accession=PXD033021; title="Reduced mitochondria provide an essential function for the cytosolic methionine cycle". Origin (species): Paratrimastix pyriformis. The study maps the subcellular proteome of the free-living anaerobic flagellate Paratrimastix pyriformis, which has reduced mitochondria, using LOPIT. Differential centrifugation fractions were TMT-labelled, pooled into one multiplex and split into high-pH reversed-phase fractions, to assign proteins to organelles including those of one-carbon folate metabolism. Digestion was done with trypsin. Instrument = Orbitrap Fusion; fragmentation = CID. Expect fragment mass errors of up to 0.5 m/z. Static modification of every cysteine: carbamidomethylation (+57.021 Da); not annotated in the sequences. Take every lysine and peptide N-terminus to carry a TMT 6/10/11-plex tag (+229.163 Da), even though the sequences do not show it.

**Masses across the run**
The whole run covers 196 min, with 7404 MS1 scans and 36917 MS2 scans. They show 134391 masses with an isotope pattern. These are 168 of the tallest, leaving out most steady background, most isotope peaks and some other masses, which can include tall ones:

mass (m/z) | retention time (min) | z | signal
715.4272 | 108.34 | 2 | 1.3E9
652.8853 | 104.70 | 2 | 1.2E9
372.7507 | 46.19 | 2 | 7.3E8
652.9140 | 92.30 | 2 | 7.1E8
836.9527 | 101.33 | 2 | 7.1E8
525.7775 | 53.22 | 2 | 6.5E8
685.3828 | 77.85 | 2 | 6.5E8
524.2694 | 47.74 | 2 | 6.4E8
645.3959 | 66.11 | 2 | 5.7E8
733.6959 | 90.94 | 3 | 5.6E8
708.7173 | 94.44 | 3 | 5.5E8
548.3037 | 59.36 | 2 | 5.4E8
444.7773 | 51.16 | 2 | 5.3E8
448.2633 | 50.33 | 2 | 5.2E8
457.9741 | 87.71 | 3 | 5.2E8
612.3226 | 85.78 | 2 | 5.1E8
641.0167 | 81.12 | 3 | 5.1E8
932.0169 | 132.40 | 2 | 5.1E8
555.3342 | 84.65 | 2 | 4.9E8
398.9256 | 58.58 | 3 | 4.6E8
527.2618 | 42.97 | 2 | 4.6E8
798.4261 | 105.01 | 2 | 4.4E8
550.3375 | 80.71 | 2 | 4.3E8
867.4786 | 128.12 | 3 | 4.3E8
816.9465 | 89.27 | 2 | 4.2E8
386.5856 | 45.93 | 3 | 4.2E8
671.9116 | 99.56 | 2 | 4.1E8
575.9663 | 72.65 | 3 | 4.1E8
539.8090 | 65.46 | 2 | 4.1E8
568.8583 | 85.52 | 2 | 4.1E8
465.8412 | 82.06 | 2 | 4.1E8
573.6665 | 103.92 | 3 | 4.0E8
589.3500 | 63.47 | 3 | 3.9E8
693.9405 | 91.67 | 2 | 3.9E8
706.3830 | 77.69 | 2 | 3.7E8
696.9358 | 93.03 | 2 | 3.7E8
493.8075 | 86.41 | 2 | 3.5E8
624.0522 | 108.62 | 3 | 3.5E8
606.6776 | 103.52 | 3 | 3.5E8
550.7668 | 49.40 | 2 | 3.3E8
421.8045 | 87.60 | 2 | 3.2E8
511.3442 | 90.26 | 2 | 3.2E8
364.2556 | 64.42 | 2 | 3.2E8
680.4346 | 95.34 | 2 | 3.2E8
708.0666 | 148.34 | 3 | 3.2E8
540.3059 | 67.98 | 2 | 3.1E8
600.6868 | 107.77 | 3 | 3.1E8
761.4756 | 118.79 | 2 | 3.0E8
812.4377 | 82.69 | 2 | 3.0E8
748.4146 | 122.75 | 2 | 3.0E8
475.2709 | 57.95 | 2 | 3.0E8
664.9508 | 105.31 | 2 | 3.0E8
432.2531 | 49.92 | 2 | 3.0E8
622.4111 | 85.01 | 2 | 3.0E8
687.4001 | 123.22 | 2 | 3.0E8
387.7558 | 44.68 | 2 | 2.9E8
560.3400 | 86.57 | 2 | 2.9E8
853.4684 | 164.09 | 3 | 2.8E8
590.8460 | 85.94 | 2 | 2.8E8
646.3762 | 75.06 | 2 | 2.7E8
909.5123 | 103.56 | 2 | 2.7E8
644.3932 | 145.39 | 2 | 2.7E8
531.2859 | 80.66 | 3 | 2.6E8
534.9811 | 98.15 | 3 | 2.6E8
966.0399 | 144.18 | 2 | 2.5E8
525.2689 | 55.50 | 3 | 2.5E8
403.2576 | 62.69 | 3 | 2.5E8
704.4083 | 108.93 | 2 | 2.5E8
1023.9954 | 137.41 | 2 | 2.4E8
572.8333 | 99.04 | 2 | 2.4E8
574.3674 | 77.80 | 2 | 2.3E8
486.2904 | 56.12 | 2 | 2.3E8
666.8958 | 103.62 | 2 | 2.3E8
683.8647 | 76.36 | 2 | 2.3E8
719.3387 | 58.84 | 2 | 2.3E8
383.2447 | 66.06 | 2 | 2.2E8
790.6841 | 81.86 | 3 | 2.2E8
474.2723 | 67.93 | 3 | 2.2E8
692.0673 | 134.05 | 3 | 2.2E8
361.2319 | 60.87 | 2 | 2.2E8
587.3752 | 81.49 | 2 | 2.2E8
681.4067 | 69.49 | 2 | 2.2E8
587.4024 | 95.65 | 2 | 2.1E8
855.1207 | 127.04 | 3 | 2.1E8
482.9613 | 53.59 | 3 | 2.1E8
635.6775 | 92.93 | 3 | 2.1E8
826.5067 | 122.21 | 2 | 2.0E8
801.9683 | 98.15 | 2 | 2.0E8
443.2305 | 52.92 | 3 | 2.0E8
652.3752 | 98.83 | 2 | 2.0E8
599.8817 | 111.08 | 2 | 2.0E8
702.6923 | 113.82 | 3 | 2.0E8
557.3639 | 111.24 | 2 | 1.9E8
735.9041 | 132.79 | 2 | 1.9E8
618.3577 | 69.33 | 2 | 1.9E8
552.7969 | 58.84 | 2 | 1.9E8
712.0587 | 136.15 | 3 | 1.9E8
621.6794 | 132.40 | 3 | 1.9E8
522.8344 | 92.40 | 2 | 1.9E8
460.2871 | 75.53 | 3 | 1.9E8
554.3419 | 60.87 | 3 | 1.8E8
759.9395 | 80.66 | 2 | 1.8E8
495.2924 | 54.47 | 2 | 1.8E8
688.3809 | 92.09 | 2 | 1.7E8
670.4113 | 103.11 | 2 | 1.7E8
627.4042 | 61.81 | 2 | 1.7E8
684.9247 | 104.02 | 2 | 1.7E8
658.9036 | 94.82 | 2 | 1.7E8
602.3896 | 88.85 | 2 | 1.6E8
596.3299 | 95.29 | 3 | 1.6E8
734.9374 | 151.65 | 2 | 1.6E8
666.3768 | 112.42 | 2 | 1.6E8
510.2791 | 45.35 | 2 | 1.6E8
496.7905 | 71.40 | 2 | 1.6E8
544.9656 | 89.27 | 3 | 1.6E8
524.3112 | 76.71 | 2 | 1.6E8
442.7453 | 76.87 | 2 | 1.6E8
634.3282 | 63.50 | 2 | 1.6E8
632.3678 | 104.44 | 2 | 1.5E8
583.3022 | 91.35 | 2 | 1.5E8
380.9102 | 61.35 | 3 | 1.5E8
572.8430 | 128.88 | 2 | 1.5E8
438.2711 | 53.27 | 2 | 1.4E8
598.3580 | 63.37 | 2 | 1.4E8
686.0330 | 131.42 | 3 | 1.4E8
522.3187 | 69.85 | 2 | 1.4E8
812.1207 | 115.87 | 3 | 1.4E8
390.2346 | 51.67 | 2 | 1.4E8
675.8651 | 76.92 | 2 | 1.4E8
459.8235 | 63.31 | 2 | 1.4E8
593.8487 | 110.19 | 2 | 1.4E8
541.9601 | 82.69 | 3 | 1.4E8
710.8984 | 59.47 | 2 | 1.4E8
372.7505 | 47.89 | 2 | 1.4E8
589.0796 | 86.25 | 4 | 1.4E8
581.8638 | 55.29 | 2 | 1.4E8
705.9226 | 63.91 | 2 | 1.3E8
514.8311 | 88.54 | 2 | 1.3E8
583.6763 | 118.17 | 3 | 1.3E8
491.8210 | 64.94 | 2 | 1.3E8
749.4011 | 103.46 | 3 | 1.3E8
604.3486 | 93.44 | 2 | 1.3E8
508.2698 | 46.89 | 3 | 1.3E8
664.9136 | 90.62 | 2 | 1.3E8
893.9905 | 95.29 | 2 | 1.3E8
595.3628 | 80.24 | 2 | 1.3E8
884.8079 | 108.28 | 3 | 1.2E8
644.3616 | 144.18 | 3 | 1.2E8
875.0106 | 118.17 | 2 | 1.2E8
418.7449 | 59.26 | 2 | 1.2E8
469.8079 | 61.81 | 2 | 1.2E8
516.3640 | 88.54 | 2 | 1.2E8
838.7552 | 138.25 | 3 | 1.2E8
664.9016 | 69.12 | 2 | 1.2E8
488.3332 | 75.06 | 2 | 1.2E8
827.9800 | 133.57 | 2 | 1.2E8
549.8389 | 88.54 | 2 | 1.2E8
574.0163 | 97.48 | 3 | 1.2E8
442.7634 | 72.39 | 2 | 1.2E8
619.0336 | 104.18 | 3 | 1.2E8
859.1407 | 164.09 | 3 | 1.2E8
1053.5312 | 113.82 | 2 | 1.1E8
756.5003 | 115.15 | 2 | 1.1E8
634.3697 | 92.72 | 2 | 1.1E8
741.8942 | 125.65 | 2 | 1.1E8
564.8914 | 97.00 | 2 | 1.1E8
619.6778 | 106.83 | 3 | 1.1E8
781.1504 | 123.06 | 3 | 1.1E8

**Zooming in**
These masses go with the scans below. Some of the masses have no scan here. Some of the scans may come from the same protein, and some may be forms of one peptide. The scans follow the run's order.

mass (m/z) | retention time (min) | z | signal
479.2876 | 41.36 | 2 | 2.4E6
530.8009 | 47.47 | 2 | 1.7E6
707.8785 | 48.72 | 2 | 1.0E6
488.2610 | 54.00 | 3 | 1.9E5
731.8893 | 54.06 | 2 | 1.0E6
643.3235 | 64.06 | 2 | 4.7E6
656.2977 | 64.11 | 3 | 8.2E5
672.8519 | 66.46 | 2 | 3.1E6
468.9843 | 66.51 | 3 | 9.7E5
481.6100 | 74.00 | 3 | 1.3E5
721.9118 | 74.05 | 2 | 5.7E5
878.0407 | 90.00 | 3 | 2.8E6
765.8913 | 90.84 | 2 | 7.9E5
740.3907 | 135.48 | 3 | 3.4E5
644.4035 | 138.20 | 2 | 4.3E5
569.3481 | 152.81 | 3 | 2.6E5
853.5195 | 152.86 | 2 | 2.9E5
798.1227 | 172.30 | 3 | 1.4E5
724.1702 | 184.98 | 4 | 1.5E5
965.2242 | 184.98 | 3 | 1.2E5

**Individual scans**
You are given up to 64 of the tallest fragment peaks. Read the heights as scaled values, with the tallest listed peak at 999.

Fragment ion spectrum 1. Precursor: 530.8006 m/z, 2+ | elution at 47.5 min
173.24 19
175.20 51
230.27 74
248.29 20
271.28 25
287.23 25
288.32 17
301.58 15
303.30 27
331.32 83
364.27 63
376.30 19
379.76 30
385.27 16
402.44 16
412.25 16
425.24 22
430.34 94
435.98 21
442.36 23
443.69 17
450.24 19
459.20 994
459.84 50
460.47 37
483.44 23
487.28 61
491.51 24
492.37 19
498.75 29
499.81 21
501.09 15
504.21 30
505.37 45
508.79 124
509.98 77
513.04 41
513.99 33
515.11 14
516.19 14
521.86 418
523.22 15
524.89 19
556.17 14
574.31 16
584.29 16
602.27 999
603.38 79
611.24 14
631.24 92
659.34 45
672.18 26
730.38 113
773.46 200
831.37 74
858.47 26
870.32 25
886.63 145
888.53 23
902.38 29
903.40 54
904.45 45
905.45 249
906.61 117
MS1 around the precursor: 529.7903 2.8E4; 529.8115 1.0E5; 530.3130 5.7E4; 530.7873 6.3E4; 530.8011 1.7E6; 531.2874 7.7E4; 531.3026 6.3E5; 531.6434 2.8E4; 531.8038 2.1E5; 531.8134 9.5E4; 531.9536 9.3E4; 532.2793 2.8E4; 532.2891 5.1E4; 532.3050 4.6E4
Peak assignments: 175.20 = y1; 230.27 = y4^2+; 303.30 = a1; 331.32 = b1; 430.34 = b2; 459.20 = y4; 487.28 = b3; 521.86 = precursor-H2O^2+; 602.27 = b4; 603.38 = b4 13C; 631.24 = y6; 659.34 = b5; 730.38 = y7; 773.46 = b6; 858.47 = a7; 886.63 = b7
Top candidate: TVGDGNLR
Confidence: almost certain, 99%

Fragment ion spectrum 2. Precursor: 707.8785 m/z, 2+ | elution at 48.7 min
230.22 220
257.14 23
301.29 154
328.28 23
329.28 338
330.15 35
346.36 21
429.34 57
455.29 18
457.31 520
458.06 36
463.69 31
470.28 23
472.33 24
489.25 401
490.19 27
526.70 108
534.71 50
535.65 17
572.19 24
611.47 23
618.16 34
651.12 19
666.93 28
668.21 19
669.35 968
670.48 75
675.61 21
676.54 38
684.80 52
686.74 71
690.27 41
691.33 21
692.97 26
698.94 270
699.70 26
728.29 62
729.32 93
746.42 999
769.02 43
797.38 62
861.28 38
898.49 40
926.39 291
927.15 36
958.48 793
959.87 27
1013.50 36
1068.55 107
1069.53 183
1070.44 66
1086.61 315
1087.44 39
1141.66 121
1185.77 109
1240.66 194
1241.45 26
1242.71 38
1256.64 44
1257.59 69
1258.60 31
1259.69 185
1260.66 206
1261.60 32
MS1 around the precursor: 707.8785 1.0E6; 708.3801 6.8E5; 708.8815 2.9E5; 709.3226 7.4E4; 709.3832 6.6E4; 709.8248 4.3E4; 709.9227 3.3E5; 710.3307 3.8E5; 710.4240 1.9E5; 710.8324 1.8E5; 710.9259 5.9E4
Peak assignments: 257.14 = y2-NH3; 301.29 = a1; 328.28 = y3-NH3; 329.28 = b1; 429.34 = a2; 457.31 = b2; 472.33 = y5-NH3; 489.25 = y5; 490.19 = y5 13C; 669.35 = b4; 670.48 = b4 13C; 698.94 = precursor-H2O^2+; 729.32 = y7-NH3; 746.42 = y7; 797.38 = b5; 898.49 = a6; 926.39 = b6; 958.48 = y9; 1013.50 = b7; 1068.55 = y10-H2O; 1069.53 = y10-NH3; 1086.61 = y10; 1087.44 = y10 13C; 1141.66 = b9; 1240.66 = b10
Top candidate: VQPDQESGAVR
Confidence: almost certain, 99%

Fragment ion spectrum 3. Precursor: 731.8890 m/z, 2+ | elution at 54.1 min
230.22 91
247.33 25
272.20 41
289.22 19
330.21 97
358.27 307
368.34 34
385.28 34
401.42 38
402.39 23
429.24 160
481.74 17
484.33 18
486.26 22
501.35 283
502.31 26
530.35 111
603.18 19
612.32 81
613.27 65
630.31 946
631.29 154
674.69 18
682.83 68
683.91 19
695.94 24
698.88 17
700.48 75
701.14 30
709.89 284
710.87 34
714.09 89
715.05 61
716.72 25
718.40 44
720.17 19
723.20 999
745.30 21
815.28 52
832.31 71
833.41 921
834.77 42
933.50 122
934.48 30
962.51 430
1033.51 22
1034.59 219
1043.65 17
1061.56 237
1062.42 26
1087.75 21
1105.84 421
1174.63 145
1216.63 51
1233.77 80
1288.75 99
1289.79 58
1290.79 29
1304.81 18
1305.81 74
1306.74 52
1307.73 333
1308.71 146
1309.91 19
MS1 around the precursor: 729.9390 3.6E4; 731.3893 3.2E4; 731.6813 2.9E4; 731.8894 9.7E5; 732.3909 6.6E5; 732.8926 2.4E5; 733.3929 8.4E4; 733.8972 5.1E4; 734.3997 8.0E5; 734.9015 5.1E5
Peak assignments: 272.20 = y2-NH3; 289.22 = y2; 330.21 = a1; 358.27 = b1; 385.28 = y3-NH3; 401.42 = a2; 429.24 = b2; 484.33 = y4-NH3; 501.35 = y4; 530.35 = b3; 612.32 = y5-H2O; 630.31 = y5; 631.29 = y5 13C; 700.48 = b5-H2O; 718.40 = b5; 723.20 = precursor-H2O^2+; 745.30 = y6; 832.31 = y7; 833.41 = b6; 933.50 = y8; 962.51 = b7; 1033.51 = a8; 1034.59 = y9; 1061.56 = b8; 1062.42 = b8 13C; 1174.63 = b9; 1288.75 = b10; 1289.79 = b10 13C
Top candidate: QATTSDEVLNR
Confidence: almost certain, 99%

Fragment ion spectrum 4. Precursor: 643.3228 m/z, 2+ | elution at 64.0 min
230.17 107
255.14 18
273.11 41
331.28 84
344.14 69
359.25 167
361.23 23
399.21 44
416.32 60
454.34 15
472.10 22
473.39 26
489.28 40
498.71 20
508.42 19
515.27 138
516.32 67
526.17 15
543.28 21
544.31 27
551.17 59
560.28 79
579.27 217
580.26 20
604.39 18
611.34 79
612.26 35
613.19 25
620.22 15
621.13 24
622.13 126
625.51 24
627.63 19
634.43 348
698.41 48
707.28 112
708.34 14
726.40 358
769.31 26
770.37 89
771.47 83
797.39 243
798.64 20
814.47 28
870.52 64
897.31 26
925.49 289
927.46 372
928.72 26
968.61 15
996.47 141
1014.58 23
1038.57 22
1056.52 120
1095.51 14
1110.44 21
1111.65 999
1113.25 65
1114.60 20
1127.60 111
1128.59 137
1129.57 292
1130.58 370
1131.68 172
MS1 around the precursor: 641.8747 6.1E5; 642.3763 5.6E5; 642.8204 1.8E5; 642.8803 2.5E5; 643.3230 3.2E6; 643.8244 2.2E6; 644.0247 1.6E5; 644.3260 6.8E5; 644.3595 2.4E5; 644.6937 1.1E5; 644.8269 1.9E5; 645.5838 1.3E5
Peak assignments: 273.11 = y2-NH3; 331.28 = a1; 344.14 = y3-NH3; 359.25 = b1; 361.23 = y3; 416.32 = b2; 489.28 = y4; 543.28 = y5-NH3; 560.28 = y5; 579.27 = b3; 580.26 = b3 13C; 634.43 = precursor-H2O^2+; 698.41 = a4; 707.28 = y6; 726.40 = b4; 797.39 = b5; 870.52 = y7; 925.49 = b6; 927.46 = y8; 996.47 = b7; 1111.65 = b8
Top candidate: EGYFAQADR
Confidence: almost certain, 99%

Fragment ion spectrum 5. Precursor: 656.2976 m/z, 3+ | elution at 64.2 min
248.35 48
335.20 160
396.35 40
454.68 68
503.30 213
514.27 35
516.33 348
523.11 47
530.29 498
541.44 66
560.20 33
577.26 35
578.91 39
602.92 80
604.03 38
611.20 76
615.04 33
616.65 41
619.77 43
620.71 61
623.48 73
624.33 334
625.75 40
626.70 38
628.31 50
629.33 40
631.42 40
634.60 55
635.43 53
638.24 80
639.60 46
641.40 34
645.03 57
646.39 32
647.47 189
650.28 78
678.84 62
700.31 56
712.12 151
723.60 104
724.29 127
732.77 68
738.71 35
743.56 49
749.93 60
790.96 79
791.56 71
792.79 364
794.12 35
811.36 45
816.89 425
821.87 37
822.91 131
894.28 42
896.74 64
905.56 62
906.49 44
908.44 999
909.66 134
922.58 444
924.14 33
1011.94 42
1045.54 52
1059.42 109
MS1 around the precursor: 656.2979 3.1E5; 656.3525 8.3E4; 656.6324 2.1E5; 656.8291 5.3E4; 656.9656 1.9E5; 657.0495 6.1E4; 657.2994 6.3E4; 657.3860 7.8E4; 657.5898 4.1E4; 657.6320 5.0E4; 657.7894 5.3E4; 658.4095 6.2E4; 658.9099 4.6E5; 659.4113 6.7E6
Peak assignments: 335.20 = y2; 454.68 = y7^2+; 503.30 = b3; 530.29 = b7^2+; 578.91 = b8^2+; 611.20 = y4; 628.31 = b9^2+; 631.42 = b4; 678.84 = b10^2+; 712.12 = y5; 724.29 = y11-NH3^2+ or y11-H2O^2+; 811.36 = y6; 816.89 = b12^2+; 908.44 = y7; 922.58 = b6; 1045.54 = y8; 1059.42 = b7
Top candidate: ASDQCMHPVTFECR
Confidence: almost certain, 99%

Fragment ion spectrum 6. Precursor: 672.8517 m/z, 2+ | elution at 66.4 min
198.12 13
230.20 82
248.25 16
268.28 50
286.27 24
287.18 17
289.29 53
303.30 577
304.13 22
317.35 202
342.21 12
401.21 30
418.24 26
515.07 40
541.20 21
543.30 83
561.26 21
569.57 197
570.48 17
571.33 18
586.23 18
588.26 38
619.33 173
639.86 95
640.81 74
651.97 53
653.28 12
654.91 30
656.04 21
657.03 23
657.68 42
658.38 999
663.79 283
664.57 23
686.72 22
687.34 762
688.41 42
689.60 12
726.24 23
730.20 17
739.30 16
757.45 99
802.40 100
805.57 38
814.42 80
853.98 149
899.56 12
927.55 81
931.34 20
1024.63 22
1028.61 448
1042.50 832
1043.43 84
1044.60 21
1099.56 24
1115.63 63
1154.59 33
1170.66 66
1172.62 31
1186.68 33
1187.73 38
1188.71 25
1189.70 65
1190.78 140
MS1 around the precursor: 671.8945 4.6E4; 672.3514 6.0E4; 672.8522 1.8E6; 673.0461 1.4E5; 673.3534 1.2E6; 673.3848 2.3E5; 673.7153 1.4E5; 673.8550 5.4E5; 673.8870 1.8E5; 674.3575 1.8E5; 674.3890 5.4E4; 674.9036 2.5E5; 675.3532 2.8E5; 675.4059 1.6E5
Peak assignments: 289.29 = a1; 303.30 = y3; 317.35 = b1; 401.21 = y4-NH3; 418.24 = y4; 543.30 = b3; 588.26 = y6; 658.38 = b4; 663.79 = precursor-H2O^2+; 687.34 = y7; 688.41 = y7 13C; 757.45 = b5; 802.40 = y8; 814.42 = b6; 927.55 = b7; 1024.63 = b8-H2O; 1028.61 = y10; 1042.50 = b8; 1043.43 = b8 13C; 1099.56 = b9; 1170.66 = b10
Top candidate: SPEDVGIDGAR
Confidence: almost certain, 99%

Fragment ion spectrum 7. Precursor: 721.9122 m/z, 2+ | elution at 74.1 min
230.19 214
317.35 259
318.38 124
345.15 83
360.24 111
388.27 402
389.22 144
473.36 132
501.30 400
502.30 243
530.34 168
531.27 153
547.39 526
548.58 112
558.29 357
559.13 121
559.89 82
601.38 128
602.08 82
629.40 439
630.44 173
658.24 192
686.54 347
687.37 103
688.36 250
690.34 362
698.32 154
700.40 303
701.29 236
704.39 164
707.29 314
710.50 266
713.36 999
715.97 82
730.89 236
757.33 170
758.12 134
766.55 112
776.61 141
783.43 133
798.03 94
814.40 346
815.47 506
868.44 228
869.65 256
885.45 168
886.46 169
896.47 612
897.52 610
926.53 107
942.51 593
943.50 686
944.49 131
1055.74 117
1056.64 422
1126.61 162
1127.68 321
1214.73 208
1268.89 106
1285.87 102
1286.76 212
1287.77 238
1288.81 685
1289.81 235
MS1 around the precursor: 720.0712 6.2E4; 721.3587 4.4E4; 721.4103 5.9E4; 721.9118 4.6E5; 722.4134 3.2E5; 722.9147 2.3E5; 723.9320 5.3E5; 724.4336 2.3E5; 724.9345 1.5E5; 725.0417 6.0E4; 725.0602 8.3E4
Peak assignments: 317.35 = b1; 345.15 = y3-H2O; 360.24 = a2; 388.27 = b2; 389.22 = b2 13C; 473.36 = a3; 501.30 = b3; 530.34 = a4 or y5-NH3; 547.39 = y5; 548.58 = y5 13C; 558.29 = b4; 559.13 = b4 13C; 601.38 = a5; 629.40 = b5; 630.44 = b5 13C; 686.54 = b6; 687.37 = b6 13C; 713.36 = precursor-H2O^2+; 757.33 = y7; 783.43 = b7; 814.40 = y8; 885.45 = y9; 896.47 = b8; 942.51 = y10; 1055.74 = y11; 1126.61 = y12; 1268.89 = b12
Top candidate: SALGAGPLPSSTR
Confidence: almost certain, 99%

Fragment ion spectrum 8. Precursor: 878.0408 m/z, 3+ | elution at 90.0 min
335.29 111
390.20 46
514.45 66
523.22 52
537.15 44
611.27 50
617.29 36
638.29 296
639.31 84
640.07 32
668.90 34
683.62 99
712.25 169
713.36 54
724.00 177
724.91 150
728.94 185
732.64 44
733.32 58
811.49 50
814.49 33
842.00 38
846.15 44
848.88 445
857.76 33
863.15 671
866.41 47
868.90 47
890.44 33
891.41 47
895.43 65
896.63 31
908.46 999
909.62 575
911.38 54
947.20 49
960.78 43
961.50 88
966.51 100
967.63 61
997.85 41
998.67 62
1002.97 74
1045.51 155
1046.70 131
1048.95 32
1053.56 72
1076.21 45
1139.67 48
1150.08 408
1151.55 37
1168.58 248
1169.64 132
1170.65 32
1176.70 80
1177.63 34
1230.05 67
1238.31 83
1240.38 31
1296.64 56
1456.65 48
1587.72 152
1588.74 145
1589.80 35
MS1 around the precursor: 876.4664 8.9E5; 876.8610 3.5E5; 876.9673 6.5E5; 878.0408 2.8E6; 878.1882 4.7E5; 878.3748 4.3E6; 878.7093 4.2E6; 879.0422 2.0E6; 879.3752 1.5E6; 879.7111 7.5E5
Against scan 5, the neutral mass is about 665.23 Da heavier. The peaks in common include that scan's y2, y4, y5, y6, y7 and y8. Moved by the same mass, divided by the ion's charge: scan 5's b3 to 1168.58 (b8 here), b4 to 1296.64 (b9 here), b6 to 1587.72 (b11 here), b7^2+ to 863.15 (b12^2+ here), b8^2+ to 911.38 (b13^2+ here).
Peak assignments: 335.29 = y2; 390.20 = b1; 611.27 = y4; 638.29 = b3; 639.31 = b3 13C; 668.90 = y10^2+; 712.25 = y5; 713.36 = y5 13C; 724.00 = y11-H2O^2+; 728.94 = b10^2+; 811.49 = y6; 863.15 = b12^2+; 890.44 = y7-H2O; 891.41 = y7-NH3; 895.43 = b5; 896.63 = b5 13C; 908.46 = y7; 909.62 = y7 13C; 911.38 = b13^2+; 966.51 = b6; 967.63 = b6 13C; 1045.51 = y8; 1046.70 = y8 13C; 1053.56 = b7; 1168.58 = b8; 1169.64 = b8 13C; 1176.70 = y9; 1177.63 = y9 13C; 1296.64 = b9; 1456.65 = b10; 1587.72 = b11; 1588.74 = b11 13C
Top candidate: CFTPCASDQCMHPVTFECR
Confidence: almost certain, 99%

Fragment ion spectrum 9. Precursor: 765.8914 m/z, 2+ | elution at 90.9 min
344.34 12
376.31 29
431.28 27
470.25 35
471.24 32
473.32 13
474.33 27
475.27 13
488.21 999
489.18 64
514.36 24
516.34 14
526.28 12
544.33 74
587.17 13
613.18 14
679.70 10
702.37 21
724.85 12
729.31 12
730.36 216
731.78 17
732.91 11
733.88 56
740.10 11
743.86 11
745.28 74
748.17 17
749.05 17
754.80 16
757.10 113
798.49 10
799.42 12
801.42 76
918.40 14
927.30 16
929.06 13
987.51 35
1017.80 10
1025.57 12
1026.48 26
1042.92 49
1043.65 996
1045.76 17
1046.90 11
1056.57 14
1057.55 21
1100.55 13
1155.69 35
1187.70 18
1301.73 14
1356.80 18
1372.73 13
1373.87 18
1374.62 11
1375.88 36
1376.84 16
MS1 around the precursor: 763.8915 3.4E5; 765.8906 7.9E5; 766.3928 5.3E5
Peak assignments: 431.28 = b2; 470.25 = y4-H2O; 488.21 = y4; 489.18 = y4 13C; 544.33 = b3; 702.37 = a4; 730.36 = b4; 757.10 = precursor-H2O^2+; 801.42 = y7; 987.51 = y8; 1026.48 = b7-NH3; 1043.65 = b7
Top candidate: NSLWPTDPSER
Confidence: almost certain, 99%

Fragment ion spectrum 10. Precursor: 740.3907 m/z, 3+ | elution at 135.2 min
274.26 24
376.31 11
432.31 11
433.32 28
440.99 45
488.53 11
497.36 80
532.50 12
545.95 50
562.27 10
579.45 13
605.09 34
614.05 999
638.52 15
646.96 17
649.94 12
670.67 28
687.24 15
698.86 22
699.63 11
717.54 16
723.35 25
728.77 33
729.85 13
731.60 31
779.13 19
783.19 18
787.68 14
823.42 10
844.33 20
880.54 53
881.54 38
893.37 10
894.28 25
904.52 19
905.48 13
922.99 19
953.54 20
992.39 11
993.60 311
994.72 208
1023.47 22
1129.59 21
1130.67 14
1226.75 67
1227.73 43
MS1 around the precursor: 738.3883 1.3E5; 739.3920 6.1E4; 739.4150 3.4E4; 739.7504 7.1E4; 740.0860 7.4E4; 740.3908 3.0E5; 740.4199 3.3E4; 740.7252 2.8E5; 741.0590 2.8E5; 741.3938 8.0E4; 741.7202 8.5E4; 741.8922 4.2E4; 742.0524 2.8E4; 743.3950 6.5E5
Peak assignments: 274.26 = y2; 497.36 = b7^2+; 545.95 = b8^2+; 614.05 = y11^2+; 670.67 = y12^2+; 698.86 = y13^2+; 880.54 = b6; 881.54 = b6 13C; 993.60 = b7; 994.72 = b7 13C; 1129.59 = y10; 1130.67 = y10 13C; 1226.75 = y11; 1227.73 = y11 13C
Top candidate: FTTPFGLPPQGSLEEDVR
Confidence: highly likely, 90%

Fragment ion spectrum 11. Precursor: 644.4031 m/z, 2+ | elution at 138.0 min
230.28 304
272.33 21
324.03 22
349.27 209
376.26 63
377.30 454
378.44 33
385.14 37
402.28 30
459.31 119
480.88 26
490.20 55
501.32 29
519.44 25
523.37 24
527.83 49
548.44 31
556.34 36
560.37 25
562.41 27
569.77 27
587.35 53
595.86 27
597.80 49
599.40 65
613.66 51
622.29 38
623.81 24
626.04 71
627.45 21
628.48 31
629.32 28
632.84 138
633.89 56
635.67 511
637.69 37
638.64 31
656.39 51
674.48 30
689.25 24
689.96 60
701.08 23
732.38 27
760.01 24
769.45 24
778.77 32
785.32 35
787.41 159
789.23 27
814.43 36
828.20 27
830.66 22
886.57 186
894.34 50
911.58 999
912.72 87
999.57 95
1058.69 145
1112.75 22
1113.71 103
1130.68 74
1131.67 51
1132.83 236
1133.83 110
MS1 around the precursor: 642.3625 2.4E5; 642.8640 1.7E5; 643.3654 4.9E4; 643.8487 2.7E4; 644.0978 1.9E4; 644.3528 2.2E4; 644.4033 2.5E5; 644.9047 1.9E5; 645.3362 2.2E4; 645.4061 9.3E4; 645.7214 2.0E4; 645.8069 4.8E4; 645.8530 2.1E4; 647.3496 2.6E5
Peak assignments: 349.27 = a1; 377.30 = b1; 378.44 = b1 13C; 402.28 = y3; 501.32 = y4; 587.35 = b3; 635.67 = precursor-H2O^2+; 656.39 = b4-H2O; 674.48 = b4; 769.45 = b5-H2O; 787.41 = b5; 814.43 = y7; 886.57 = b6; 911.58 = y8; 912.72 = y8 13C; 999.57 = b7; 1113.71 = b8
Top candidate: FPLSLVLNR
Confidence: almost certain, 99%

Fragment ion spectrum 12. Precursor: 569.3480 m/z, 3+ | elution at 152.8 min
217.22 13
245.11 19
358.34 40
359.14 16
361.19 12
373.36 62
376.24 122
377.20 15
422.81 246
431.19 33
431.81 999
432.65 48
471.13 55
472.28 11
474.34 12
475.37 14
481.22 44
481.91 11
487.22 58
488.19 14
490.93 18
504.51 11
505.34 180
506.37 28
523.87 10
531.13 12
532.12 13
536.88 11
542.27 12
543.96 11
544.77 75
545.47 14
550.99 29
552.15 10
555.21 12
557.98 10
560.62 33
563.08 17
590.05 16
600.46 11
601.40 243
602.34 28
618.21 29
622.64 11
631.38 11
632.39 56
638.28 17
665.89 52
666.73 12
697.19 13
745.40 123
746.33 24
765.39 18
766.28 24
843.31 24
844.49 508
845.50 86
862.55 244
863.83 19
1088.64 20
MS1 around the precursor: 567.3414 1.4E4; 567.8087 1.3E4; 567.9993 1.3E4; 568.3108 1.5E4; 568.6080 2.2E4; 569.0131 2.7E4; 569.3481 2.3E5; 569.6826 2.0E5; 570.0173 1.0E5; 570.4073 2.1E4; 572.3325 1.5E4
Peak assignments: 358.34 = y1-H2O; 373.36 = b5^2+; 376.24 = y1; 377.20 = y1 13C; 422.81 = b6^2+ or y5-H2O^2+; 431.81 = y5^2+; 471.13 = b7^2+; 481.22 = y6^2+; 487.22 = y2-H2O; 488.19 = y2-H2O 13C; 505.34 = y2; 506.37 = y2 13C; 544.77 = b8^2+; 601.40 = b9^2+ or y3-NH3; 632.39 = b4; 665.89 = b10^2+; 745.40 = b5; 746.33 = b5 13C; 844.49 = b6; 845.50 = b6 13C; 862.55 = y5
Top candidate: APSFLVPFLEK
Confidence: almost certain, 99%

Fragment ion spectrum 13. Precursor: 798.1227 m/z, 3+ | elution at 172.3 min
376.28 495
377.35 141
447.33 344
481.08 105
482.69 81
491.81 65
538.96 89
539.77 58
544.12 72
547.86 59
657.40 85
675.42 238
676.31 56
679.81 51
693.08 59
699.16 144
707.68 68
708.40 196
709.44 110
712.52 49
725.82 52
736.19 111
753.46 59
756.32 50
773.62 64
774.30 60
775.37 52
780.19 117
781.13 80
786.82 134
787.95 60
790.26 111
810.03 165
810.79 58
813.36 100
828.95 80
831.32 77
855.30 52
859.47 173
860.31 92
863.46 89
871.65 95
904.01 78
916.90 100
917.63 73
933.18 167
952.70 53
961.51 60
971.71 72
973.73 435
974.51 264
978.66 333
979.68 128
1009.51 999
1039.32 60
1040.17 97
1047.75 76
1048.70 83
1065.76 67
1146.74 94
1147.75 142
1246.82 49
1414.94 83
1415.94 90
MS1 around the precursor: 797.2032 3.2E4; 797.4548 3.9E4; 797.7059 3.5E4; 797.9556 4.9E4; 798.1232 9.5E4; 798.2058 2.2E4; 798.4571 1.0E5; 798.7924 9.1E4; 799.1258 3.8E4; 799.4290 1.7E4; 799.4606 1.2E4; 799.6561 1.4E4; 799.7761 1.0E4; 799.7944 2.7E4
Peak assignments: 376.28 = y1; 377.35 = y1 13C; 447.33 = y2; 657.40 = b4; 675.42 = y4; 676.31 = y4 13C; 679.81 = b11^2+; 699.16 = y11-H2O^2+; 708.40 = y11^2+; 810.03 = b13^2+; 813.36 = b6-H2O; 831.32 = b6; 859.47 = b14^2+ or y14-H2O^2+; 916.90 = b15^2+; 961.51 = b7-NH3; 973.73 = b16^2+; 978.66 = b7; 979.68 = b7 13C; 1009.51 = b17^2+; 1146.74 = b9; 1246.82 = y9; 1414.94 = y11; 1415.94 = y11 13C
Top candidate: SNILSSFPAPDLFVDLAK
Confidence: almost certain, 99%

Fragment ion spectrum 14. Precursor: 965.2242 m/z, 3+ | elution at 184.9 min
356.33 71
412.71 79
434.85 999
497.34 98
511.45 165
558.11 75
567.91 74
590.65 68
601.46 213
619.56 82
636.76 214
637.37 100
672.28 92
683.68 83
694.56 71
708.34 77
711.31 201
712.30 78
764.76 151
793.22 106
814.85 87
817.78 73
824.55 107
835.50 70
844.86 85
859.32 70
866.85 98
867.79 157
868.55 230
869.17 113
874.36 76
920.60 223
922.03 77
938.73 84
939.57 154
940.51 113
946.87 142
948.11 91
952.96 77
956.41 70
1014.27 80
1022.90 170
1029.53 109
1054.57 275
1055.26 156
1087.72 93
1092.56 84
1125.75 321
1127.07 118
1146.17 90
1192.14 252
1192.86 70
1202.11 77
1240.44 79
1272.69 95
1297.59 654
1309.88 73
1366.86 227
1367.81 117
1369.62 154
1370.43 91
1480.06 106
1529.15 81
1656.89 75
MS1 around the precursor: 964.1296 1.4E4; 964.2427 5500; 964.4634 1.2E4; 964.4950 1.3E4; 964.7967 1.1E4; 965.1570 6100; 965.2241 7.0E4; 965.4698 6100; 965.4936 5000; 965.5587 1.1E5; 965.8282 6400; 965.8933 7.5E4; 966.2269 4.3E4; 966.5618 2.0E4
Peak assignments: 356.33 = b5^2+; 434.85 = y6^2+; 497.34 = b3; 601.46 = b9^2+; 711.31 = b5; 712.30 = b5 13C; 764.76 = b13^2+; 793.22 = b14^2+; 824.55 = b6; 868.55 = y6; 920.60 = y17^2+ or b17^2+; 939.57 = b7; 940.51 = b7 13C; 1054.57 = y8 or b8; 1092.56 = y20^2+; 1125.75 = y9; 1192.14 = b20^2+; 1272.69 = b10; 1297.59 = y24^2+; 1309.88 = y11; 1366.86 = y12; 1367.81 = y12 13C
Top candidate: APVTLLDDFAAAIGALAADKPAPAR
Confidence: almost certain, 99%

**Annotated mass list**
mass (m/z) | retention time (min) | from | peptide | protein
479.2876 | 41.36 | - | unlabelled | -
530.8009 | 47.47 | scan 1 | TVGDGNLR | Gamma-tubulin complex component 2 (A0ABQ8UE88)
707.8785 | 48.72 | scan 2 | VQPDQESGAVR | 18S rRNA biogenesis protein (A0ABQ8UEM5)
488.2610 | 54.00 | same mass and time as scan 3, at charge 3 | QATTSDEVLNR | Gamma-tubulin complex component 2 (A0ABQ8UE88)
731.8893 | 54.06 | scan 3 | QATTSDEVLNR | Gamma-tubulin complex component 2 (A0ABQ8UE88)
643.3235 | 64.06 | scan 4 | EGYFAQADR | Uncharacterized protein (A0ABQ8UHC3)
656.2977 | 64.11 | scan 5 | ASDQCMHPVTFECR | Uncharacterized protein (A0ABQ8U800)
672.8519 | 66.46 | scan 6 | SPEDVGIDGAR | 18S rRNA biogenesis protein (A0ABQ8UEM5)
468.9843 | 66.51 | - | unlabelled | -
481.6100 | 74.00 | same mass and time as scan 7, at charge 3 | SALGAGPLPSSTR | Gamma-tubulin complex component 2 (A0ABQ8UE88)
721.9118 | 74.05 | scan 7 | SALGAGPLPSSTR | Gamma-tubulin complex component 2 (A0ABQ8UE88)
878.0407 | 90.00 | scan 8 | CFTPCASDQCMHPVTFECR | Uncharacterized protein (A0ABQ8U800)
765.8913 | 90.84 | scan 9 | NSLWPTDPSER | Gamma-tubulin complex component 2 (A0ABQ8UE88)
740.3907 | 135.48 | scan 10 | FTTPFGLPPQGSLEEDVR | Uncharacterized protein (A0ABQ8UHC3)
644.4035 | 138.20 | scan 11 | FPLSLVLNR | Gamma-tubulin complex component 2 (A0ABQ8UE88)
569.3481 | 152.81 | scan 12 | APSFLVPFLEK | Gamma-tubulin complex component 2 (A0ABQ8UE88)
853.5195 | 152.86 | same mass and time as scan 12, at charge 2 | APSFLVPFLEK | Gamma-tubulin complex component 2 (A0ABQ8UE88)
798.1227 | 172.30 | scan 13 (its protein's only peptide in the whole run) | SNILSSFPAPDLFVDLAK | Transmembrane amino acid transporter (A0ABQ8UNE9) (rests on one peptide)
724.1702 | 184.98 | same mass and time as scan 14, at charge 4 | APVTLLDDFAAAIGALAADKPAPAR | Uncharacterized protein (A0ABQ8UHC3)
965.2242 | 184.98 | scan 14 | APVTLLDDFAAAIGALAADKPAPAR | Uncharacterized protein (A0ABQ8UHC3)

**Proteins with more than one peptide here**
- Scans 1, 3, 7, 9, 11 and 12: 6 peptides of Gamma-tubulin complex component 2 (PAPYR_7875, A0ABQ8UE88). These scans cover residues 157-164, 253-263, 412-424, 450-458, 491-501 and 543-553 of its 777 residues.
- Scans 2 and 6: 2 peptides of 18S rRNA biogenesis protein (PAPYR_6717, A0ABQ8UEM5). These scans cover residues 264-274 and 335-345 of its 979 residues.
- Scans 4, 10 and 14: 3 peptides of Uncharacterized protein (PAPYR_6161, A0ABQ8UHC3). These scans cover residues 35-59, 76-84 and 142-159 of its 162 residues.
- Scans 5 and 8: 2 peptides of Uncharacterized protein (PAPYR_10317, A0ABQ8U800). These scans cover residues 118-136 of its 161 residues.